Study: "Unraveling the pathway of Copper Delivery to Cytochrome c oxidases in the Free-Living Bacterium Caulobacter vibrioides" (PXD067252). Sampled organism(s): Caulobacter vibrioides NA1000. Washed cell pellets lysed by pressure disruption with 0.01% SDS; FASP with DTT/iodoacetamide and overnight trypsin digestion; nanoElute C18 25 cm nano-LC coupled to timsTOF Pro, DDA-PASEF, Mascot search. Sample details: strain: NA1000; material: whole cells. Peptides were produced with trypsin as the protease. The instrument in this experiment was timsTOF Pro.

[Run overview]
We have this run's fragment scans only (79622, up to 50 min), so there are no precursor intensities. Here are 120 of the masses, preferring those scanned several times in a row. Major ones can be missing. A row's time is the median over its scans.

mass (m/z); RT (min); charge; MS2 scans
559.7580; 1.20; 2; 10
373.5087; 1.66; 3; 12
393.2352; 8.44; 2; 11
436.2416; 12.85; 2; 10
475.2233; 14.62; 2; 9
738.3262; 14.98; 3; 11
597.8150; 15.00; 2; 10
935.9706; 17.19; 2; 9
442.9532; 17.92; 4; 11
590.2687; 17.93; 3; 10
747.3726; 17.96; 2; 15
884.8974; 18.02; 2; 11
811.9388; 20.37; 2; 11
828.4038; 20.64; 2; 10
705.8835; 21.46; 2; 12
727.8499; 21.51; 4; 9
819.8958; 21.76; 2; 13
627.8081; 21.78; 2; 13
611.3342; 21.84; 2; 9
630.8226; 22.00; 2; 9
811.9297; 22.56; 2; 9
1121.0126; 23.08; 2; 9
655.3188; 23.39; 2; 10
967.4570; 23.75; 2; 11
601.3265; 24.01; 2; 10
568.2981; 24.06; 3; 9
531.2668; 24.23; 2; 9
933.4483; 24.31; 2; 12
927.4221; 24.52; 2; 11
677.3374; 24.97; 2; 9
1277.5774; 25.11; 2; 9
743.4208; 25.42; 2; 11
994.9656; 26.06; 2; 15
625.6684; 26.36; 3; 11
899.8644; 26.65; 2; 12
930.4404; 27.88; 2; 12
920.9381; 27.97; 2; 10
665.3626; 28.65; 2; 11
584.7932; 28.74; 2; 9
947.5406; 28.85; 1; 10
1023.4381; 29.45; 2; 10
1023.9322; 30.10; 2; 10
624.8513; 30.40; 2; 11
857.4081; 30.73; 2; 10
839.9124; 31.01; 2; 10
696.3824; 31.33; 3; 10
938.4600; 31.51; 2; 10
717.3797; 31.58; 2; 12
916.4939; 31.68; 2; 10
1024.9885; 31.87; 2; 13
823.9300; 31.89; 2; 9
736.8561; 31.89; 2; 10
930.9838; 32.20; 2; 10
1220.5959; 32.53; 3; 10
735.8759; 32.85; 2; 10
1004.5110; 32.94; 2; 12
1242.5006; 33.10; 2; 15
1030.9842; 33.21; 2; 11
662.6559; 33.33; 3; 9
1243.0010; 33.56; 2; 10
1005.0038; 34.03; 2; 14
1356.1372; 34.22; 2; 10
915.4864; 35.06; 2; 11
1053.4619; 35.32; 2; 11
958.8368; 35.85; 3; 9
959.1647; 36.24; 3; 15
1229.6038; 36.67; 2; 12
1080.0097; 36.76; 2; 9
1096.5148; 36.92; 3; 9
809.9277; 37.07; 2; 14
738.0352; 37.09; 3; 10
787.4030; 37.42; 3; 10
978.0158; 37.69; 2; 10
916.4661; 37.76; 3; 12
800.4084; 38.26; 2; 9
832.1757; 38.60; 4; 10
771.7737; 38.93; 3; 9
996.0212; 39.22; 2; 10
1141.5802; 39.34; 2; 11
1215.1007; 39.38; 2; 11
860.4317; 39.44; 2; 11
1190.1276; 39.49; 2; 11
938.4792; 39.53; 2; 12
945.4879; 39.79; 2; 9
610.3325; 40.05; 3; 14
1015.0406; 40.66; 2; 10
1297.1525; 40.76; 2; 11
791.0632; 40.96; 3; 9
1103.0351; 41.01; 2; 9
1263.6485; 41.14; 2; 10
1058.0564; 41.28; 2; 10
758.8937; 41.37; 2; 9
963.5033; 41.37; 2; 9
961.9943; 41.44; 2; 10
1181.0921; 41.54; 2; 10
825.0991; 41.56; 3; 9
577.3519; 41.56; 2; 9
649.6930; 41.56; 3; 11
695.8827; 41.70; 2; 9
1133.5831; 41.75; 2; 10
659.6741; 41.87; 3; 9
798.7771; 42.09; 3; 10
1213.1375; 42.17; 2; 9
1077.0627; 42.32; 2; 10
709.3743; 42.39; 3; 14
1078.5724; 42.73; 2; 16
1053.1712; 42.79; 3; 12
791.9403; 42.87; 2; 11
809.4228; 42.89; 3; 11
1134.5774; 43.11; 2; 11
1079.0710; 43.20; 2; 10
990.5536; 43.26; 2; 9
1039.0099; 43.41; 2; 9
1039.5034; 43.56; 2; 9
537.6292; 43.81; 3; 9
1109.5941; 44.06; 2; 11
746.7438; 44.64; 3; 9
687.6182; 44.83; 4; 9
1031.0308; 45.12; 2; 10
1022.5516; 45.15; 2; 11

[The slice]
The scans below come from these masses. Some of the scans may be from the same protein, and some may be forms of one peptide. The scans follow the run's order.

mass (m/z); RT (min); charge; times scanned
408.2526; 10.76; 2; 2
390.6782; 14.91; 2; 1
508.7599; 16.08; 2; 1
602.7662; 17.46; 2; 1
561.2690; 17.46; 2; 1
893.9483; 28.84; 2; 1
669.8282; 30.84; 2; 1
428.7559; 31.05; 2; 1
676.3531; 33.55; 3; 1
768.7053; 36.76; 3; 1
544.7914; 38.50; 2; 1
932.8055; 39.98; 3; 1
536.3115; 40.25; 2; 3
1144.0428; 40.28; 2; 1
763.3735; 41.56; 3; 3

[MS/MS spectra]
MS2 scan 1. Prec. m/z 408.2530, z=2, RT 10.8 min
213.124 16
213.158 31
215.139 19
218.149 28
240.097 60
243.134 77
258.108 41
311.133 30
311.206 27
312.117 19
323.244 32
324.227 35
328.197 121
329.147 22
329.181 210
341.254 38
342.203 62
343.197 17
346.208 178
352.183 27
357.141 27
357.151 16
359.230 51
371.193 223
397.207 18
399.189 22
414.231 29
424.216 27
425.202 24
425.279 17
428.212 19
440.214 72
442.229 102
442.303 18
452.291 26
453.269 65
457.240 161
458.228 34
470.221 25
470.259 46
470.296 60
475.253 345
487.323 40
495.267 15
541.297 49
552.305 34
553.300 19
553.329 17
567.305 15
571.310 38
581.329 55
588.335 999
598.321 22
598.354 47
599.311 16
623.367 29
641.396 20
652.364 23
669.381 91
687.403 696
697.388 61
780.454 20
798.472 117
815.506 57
Peak labels: 218.149 -> y2+, 346.208 -> y3+, 475.253 -> y4+, 588.335 -> y5+, 687.403 -> y6+, 341.254 -> b3+, 470.296 -> b4+, 598.354 -> b5+, 328.197 -> y3-H2O+, 329.181 -> y3-NH3+, 457.240 -> y4-H2O+, 458.228 -> y4-NH3+, 571.310 -> y5-NH3+, 323.244 -> b3-H2O+, 324.227 -> b3-NH3+, 452.291 -> b4-H2O+, 453.269 -> b4-NH3+, 581.329 -> b5-NH3+, 652.364 -> b6-NH3+, 442.303 -> a4+, 213.158 -> int(VL), 215.139 -> int(LE-CO), 240.097 -> int(EQ-H2O), 243.134 -> int(LE), 258.108 -> int(EQ), 311.133 -> int(EQA-H2O), 329.147 -> int(EQA), 342.203 -> int(VLE), 371.193 -> int(LEQ), 442.229 -> int(LEQA), 470.259 -> int(VLEQ)
Proposed peptides:
1. KVLEQAK, 99%

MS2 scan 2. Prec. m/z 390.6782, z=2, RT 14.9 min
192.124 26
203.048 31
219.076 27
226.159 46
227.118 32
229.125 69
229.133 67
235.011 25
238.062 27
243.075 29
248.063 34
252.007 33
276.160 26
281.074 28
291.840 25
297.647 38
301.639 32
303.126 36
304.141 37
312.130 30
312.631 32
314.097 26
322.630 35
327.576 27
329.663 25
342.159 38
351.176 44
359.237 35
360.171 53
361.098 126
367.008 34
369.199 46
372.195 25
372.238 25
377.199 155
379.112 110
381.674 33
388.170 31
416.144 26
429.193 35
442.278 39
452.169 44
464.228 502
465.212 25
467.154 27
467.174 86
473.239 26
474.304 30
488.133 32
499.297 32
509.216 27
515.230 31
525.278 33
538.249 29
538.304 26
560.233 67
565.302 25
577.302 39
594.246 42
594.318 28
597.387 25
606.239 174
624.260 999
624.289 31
Peak labels: 377.199 -> y3+, 464.228 -> y4+, 624.260 -> y5+, 312.631 -> y5++, 606.239 -> b6+, 229.133 -> y2-NH3+, 360.171 -> y3-NH3+, 381.674 -> precursor-H2O++, 361.098 -> int(C[Carbamidomethyl]SM-H2O), 379.112 -> int(C[Carbamidomethyl]SM)
Proposed peptides:
1. GVC[Carbamidomethyl]SMAR, 98%

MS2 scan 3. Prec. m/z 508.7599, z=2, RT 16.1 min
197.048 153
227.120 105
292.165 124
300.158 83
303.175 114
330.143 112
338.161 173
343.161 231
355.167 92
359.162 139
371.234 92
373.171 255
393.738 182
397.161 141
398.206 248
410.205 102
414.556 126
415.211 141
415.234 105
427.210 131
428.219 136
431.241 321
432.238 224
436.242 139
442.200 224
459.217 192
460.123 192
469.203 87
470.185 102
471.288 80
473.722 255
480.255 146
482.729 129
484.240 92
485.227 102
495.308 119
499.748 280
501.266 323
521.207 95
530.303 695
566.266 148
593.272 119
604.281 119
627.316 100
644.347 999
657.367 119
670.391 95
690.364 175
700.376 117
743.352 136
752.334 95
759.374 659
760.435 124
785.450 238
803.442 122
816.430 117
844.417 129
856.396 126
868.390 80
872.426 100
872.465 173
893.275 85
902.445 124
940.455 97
Peak labels: 303.175 -> y2+, 431.241 -> y3+, 530.303 -> y4+, 644.347 -> y5+, 759.374 -> y6+, 872.465 -> y7+, 480.255 -> y8++, 373.171 -> b4+, 627.316 -> y5-NH3+, 428.219 -> y7-NH3++, 355.167 -> b4-H2O+, 469.203 -> b5-H2O+, 470.185 -> b5-NH3+, 499.748 -> precursor-H2O++, 343.161 -> int(LDN)
Proposed peptides:
1. GSLDNVQQR, 99%

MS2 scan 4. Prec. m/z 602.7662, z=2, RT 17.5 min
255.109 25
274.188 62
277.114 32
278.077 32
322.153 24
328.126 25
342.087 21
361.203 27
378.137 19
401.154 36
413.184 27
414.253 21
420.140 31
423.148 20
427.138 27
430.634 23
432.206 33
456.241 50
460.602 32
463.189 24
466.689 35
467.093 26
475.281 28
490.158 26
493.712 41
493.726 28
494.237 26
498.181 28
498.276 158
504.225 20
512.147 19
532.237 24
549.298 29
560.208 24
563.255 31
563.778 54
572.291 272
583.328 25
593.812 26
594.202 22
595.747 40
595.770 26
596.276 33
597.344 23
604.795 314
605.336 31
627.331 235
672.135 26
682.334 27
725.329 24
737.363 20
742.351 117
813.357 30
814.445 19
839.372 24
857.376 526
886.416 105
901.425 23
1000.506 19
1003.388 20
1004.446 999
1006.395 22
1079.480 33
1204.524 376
Peak labels: 274.188 -> y2+, 498.276 -> y4+, 742.351 -> y6+, 857.376 -> y7+, 1004.446 -> y8+, 463.189 -> b4+, 725.329 -> y6-NH3+, 839.372 -> y7-H2O+, 493.726 -> y8-H2O++, 1204.524 -> precursor+
Proposed peptides:
1. AEFN[Deamidated]DESHVR, 99%

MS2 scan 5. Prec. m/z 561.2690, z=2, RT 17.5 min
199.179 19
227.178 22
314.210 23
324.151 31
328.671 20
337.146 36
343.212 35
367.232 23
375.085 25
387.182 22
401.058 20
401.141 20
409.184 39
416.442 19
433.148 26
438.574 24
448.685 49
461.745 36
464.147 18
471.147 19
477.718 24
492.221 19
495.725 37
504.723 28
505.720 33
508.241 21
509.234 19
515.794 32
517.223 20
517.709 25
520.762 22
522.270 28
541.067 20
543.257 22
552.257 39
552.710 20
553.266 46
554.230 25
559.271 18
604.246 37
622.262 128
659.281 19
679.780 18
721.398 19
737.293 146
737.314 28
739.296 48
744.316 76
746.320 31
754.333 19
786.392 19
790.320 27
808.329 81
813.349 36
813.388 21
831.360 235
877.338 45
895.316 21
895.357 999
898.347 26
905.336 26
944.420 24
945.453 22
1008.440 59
Peak labels: 622.262 -> y5+, 737.293 -> y6+, 808.329 -> y7+, 895.357 -> y8+, 1008.440 -> y9+, 504.723 -> y9++, 227.178 -> b2+, 314.210 -> b3+, 604.246 -> y5-H2O+, 790.320 -> y7-H2O+, 831.360 -> y8-CH4SO+, 877.338 -> y8-H2O+, 495.725 -> y9-H2O++, 367.232 -> b4-H2O+, 744.316 -> b7-H2O+, 199.179 -> a2+, 552.257 -> precursor-H2O++
Proposed peptides:
1. ILSADDM[Oxidation]QGR, 99%

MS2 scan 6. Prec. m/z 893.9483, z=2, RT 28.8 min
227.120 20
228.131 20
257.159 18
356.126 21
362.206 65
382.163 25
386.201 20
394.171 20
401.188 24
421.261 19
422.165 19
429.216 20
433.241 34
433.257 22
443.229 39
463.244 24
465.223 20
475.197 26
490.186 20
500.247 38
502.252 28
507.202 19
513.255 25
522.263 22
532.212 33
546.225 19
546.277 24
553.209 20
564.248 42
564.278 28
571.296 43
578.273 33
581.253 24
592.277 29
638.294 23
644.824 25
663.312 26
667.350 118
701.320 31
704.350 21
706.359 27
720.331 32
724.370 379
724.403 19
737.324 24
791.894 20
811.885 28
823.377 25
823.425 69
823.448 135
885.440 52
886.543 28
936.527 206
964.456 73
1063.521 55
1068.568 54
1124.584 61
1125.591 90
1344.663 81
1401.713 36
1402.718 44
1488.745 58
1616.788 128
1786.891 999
Peak labels: 362.206 -> y3+, 433.241 -> y4+, 667.350 -> y6+, 724.370 -> y7+, 823.448 -> y8+, 936.527 -> y9+, 1124.584 -> y11+, 1344.663 -> y13+, 1401.713 -> y14+, 1488.745 -> y15+, 1616.788 -> y17+, 228.131 -> b3+, 386.201 -> b5+, 443.229 -> b6+, 500.247 -> b7+, 663.312 -> b8+, 720.331 -> b9+, 964.456 -> b11+, 1063.521 -> b12+, 257.159 -> y2-H2O+, 706.359 -> y7-H2O+, 704.350 -> b16-H2O++, 811.885 -> b18-H2O++, 885.440 -> precursor-NH3++, 1786.891 -> precursor+, 1402.718 -> y14+ isotope
Proposed peptides:
1. AVGASGGYGMLVGPHASQK, 99%

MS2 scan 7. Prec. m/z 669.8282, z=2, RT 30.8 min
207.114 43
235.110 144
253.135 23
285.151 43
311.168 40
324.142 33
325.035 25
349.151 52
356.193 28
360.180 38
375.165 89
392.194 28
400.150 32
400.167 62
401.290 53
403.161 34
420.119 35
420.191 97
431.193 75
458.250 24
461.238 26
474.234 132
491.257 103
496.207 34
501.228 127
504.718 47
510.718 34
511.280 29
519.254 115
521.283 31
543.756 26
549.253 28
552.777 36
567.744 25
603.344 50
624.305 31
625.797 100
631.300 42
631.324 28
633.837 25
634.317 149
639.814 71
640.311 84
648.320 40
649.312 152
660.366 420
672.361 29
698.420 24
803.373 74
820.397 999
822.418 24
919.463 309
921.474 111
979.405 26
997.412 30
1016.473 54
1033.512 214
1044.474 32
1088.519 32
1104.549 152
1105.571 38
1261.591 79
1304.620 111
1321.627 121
Peak labels: 401.290 -> y3+, 603.344 -> y5+, 660.366 -> y6+, 820.397 -> y7+, 919.463 -> y8+, 1033.512 -> y9+, 1104.549 -> y10+, 552.777 -> y10++, 634.317 -> y11++, 235.110 -> b2+, 420.191 -> b4+, 519.254 -> b5+, 803.373 -> y7-NH3+, 1016.473 -> y9-NH3+, 625.797 -> y11-NH3++, 403.161 -> b4-NH3+, 207.114 -> a2+, 392.194 -> a4+, 349.151 -> int(YAN), 420.119 -> int(C[Carbamidomethyl]GSD)
Proposed peptides:
1. AYANVC[Carbamidomethyl]GSDLIR, 99%

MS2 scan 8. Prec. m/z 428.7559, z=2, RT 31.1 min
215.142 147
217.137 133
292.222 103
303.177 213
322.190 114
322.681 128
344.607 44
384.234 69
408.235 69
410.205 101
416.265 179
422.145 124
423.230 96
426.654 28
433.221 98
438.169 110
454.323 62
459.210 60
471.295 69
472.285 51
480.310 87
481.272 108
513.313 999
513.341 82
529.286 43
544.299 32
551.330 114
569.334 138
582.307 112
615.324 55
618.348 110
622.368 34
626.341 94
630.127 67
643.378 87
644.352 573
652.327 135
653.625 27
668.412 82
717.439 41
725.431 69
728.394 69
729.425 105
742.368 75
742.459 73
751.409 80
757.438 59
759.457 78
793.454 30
Peak labels: 303.177 -> y2+, 416.265 -> y3+, 513.313 -> y4+, 644.352 -> y5+, 322.681 -> y5++, 757.438 -> y6+
Proposed peptides:
1. VLMPLQR, 65%
2. VLMPIQR, 35%
I/L variants: identical fragment masses.

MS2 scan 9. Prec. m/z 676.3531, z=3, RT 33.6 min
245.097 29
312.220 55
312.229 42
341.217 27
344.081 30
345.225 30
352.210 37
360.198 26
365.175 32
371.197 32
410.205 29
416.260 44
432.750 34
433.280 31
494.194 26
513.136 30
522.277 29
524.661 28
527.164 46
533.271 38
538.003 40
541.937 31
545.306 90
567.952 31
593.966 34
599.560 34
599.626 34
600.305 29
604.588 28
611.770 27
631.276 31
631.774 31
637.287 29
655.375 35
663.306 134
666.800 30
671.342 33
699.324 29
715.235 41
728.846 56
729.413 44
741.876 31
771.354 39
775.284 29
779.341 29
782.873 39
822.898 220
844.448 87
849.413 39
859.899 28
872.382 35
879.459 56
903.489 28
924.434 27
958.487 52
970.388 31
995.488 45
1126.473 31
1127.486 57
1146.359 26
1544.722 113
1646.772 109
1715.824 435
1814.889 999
Peak labels: 345.225 -> y3+, 416.260 -> y4+, 545.306 -> y5+, 844.448 -> y8+, 671.342 -> y12++, 728.846 -> y13++, 822.898 -> y15++, 1715.824 -> y16+, 1814.889 -> y17+, 312.229 -> b3+, 741.876 -> b14++, 849.413 -> y16-H2O++
Proposed peptides:
1. LVVATSDRPEDDAIEAAVR, 99%

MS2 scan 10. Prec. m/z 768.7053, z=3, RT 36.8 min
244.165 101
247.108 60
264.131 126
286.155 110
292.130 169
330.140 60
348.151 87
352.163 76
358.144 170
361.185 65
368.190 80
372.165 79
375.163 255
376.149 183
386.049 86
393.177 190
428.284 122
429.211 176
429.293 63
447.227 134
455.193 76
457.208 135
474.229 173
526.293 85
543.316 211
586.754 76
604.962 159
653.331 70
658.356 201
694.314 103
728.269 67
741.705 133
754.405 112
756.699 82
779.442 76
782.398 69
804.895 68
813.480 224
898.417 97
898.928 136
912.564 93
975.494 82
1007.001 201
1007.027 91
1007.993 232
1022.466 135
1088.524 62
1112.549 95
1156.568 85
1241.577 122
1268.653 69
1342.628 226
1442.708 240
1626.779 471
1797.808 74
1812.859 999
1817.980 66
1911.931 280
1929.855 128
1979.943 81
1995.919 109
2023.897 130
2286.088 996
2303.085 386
Peak labels: 244.165 -> y2+, 428.284 -> y4+, 543.316 -> y5+, 779.442 -> y7+, 1112.549 -> y10+, 1241.577 -> y11+, 1342.628 -> y12+, 1626.779 -> y15+, 1812.859 -> y16+, 1911.931 -> y17+, 1007.001 -> y18++, 1088.524 -> y19++, 292.130 -> b2+, 393.177 -> b3+, 526.293 -> y5-NH3+, 804.895 -> y15-H2O++, 898.417 -> y16-NH3++, 1995.919 -> y18-NH3+, 375.163 -> b3-H2O+, 376.149 -> b3-NH3+, 474.229 -> b4-H2O+, 1929.855 -> b17-H2O+, 1022.466 -> b18-NH3++, 264.131 -> a2+, 286.155 -> int(VW), 352.163 -> int(HVD), 372.165 -> int(WGQ)
Proposed peptides:
1. QYTVWGQVTEGM[Oxidation]EHVDALPK, 99%

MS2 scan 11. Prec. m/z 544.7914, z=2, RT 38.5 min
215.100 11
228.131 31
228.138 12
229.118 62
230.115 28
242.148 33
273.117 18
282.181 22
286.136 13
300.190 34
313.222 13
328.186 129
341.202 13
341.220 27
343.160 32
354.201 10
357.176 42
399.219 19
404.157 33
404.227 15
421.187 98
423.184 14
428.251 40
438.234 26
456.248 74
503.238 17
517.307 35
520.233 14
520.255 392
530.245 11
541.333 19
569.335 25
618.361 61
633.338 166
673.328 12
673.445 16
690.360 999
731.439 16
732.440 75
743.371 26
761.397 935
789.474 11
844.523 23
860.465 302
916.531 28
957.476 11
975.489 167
Peak labels: 421.187 -> y3+, 520.255 -> y4+, 633.338 -> y5+, 690.360 -> y6+, 761.397 -> y7+, 860.465 -> y8+, 975.489 -> y9+, 229.118 -> b2+, 328.186 -> b3+, 399.219 -> b4+, 456.248 -> b5+, 569.335 -> b6+, 273.117 -> y2-NH3+, 404.157 -> y3-NH3+, 673.328 -> y6-NH3+, 957.476 -> y9-H2O+, 438.234 -> b5-H2O+, 300.190 -> a3+, 428.251 -> a5+, 541.333 -> a6+, 215.100 -> int(DV), 242.148 -> int(AGI), 341.220 -> int(VAGI), 343.160 -> int(DVAG)
Proposed peptides:
1. LDVAGIVMDR, 99%

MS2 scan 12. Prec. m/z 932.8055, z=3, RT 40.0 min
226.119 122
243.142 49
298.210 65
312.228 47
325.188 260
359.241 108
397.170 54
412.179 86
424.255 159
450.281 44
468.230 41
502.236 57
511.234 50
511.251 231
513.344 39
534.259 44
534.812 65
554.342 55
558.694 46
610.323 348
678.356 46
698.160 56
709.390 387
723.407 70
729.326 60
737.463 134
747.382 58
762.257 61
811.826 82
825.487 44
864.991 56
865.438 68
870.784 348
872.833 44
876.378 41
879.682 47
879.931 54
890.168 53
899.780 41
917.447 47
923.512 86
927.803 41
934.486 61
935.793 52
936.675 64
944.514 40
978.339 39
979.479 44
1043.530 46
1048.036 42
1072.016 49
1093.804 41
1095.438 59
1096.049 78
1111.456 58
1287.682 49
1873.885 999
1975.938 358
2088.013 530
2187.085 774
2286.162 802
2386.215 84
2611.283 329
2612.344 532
Peak labels: 359.241 -> y3+, 1873.885 -> y16+, 2088.013 -> y18+, 2187.085 -> y19+, 2286.162 -> y20+, 870.784 -> y23+++, 412.179 -> b4+, 511.251 -> b5+, 610.323 -> b6+, 709.390 -> b7+, 923.512 -> b9+, 879.931 -> y15-H2O++, 226.119 -> int(PQ), 298.210 -> int(VVV), 312.228 -> int(VVL), 325.188 -> int(PQV), 424.255 -> int(PQVV)
Proposed peptides:
1. ADPQVVVLTPGVYNSAYYEHAYLAR, 90%

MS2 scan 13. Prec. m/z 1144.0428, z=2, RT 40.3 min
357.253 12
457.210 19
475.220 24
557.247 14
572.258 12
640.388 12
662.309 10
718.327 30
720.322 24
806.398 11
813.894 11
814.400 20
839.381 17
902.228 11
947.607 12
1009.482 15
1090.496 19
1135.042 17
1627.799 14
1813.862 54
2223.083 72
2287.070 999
Peak labels: 357.253 -> y3+, 813.894 -> y15++, 475.220 -> b4+, 718.327 -> b6+, 457.210 -> b4-H2O+, 1135.042 -> precursor-H2O++, 2287.070 -> precursor+, 814.400 -> y15++ isotope
Proposed peptides:
1. [Gln->pyro-Glu]-QYTVWGQVTEGM[Oxidation]EHVDALPK, 60%

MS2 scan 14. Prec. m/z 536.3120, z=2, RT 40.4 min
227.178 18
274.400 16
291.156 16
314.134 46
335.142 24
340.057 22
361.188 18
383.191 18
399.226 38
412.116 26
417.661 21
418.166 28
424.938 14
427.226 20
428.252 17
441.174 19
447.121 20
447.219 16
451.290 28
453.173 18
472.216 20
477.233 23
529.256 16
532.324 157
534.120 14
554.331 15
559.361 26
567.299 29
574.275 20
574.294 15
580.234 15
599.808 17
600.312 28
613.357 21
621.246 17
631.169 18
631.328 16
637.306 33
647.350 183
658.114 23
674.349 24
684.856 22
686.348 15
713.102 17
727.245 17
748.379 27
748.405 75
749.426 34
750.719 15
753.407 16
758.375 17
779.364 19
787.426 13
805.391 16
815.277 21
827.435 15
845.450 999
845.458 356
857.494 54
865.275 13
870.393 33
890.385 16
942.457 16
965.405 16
Peak labels: 532.324 -> y4+, 647.350 -> y5+, 748.405 -> y6+, 845.450 -> y7+, 227.178 -> b2+, 827.435 -> y7-H2O+, 314.134 -> int(PTD), 477.233 -> int(TDLF)
Proposed peptides:
1. IIPTDLFPR, 90%

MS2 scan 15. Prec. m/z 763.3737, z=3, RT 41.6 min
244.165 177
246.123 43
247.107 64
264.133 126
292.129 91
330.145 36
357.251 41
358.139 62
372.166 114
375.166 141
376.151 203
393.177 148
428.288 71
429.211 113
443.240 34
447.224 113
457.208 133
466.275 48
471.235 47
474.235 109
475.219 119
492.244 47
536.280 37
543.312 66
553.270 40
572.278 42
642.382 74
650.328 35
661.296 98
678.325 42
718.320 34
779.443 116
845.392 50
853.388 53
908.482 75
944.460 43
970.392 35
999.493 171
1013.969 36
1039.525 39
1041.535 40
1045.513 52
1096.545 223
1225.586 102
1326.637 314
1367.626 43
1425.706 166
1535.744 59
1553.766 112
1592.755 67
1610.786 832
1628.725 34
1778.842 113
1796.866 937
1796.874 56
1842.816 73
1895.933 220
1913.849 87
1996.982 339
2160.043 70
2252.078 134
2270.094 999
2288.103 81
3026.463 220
Against scan 10, the neutral mass is about 15.99 Da lighter. Shared peaks include that scan's b2+, b3+, y2+, y4+, y5+ and y7+. Moved by the same mass: scan 10's y10+ to 1096.545, y11+ to 1225.586, y12+ to 1326.637, y15+ to 1610.786, y16+ to 1796.866.
Peak labels: 244.165 -> y2+, 357.251 -> y3+, 428.288 -> y4+, 543.312 -> y5+, 642.382 -> y6+, 779.443 -> y7+, 908.482 -> y8+, 1039.525 -> y9+, 1096.545 -> y10+, 1225.586 -> y11+, 1326.637 -> y12+, 1425.706 -> y13+, 1553.766 -> y14+, 1610.786 -> y15+, 1796.866 -> y16+, 1895.933 -> y17+, 1996.982 -> y18+, 2160.043 -> y19+, 292.129 -> b2+, 393.177 -> b3+, 492.244 -> b4+, 678.325 -> b5+, 1535.744 -> y14-H2O+, 1778.842 -> y16-H2O+, 375.166 -> b3-H2O+, 376.151 -> b3-NH3+, 474.235 -> b4-H2O+, 475.219 -> b4-NH3+, 661.296 -> b5-NH3+, 718.320 -> b6-NH3+, 845.392 -> b7-H2O+, 944.460 -> b8-H2O+, 1045.513 -> b9-H2O+, 1628.725 -> b14-H2O+, 1842.816 -> b16-H2O+, 1913.849 -> b17-H2O+, 1013.969 -> b18-H2O++, 264.133 -> a2+, 650.328 -> a5+, 2288.103 -> precursor+, 372.166 -> int(WGQ), 471.235 -> int(VWGQ)
Proposed peptides:
1. QYTVWGQVTEGMEHVDALPK, 99%

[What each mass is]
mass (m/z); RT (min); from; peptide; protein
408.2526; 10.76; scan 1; KVLEQAK; rplT
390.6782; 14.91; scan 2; GVC[Carbamidomethyl]SMAR; Peptidyl-prolyl cis-trans isomerase (A0A0H3C7Y1)
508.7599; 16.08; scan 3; GSLDNVQQR; SpsF-related cytidylyltransferase (A0A0H3CBW8)
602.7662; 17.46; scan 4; AEFN[Deamidated]DESHVR; Peptidyl-prolyl cis-trans isomerase (A0A0H3C7Y1)
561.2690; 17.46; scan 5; ILSADDM[Oxidation]QGR; Aminopeptidase (A0A0H3CB14)
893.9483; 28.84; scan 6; AVGASGGYGMLVGPHASQK; Circularly permuted ATP-grasp type 2 protein (A0A0H3C758)
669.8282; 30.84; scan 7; AYANVC[Carbamidomethyl]GSDLIR; Circularly permuted ATP-grasp type 2 protein (A0A0H3C758)
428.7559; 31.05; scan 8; VLMPLQR (I or L uncertain); SpsF-related cytidylyltransferase (A0A0H3CBW8)
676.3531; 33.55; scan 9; LVVATSDRPEDDAIEAAVR; SpsF-related cytidylyltransferase (A0A0H3CBW8)
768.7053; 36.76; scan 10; QYTVWGQVTEGM[Oxidation]EHVDALPK; Peptidyl-prolyl cis-trans isomerase (A0A0H3C7Y1)
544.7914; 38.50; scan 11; LDVAGIVMDR; rplT
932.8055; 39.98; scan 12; ADPQVVVLTPGVYNSAYYEHAYLAR; Circularly permuted ATP-grasp type 2 protein (A0A0H3C758)
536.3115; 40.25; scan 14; IIPTDLFPR; Circularly permuted ATP-grasp type 2 protein (A0A0H3C758)
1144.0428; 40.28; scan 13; [Gln->pyro-Glu]-QYTVWGQVTEGM[Oxidation]EHVDALPK (uncertain); Peptidyl-prolyl cis-trans isomerase (A0A0H3C7Y1), if the peptide is right
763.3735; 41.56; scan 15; QYTVWGQVTEGMEHVDALPK; Peptidyl-prolyl cis-trans isomerase (A0A0H3C7Y1)

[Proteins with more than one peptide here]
- Scans 1 and 11: 2 peptides of Large ribosomal subunit protein bL20 (rplT, B8H308). These scans cover residues 16-22 and 83-92 of its 118 residues.
- Scans 2, 4, 10 and 15: 3 peptides of Peptidyl-prolyl cis-trans isomerase (CCNA_01655, A0A0H3C7Y1). These scans cover residues 77-93 and 117-136 of its 155 residues. Scan 13 may belong here too.
- Scans 3, 8 and 9: 3 peptides of SpsF-related cytidylyltransferase (CCNA_02946, A0A0H3CBW8). These scans cover residues 19-25, 45-63 and 72-80 of its 238 residues.
- Scans 6, 7, 12 and 14: 4 peptides of Circularly permuted ATP-grasp type 2 protein (CCNA_01674, A0A0H3C758). These scans cover residues 86-94, 158-169, 234-258 and 387-405 of its 506 residues.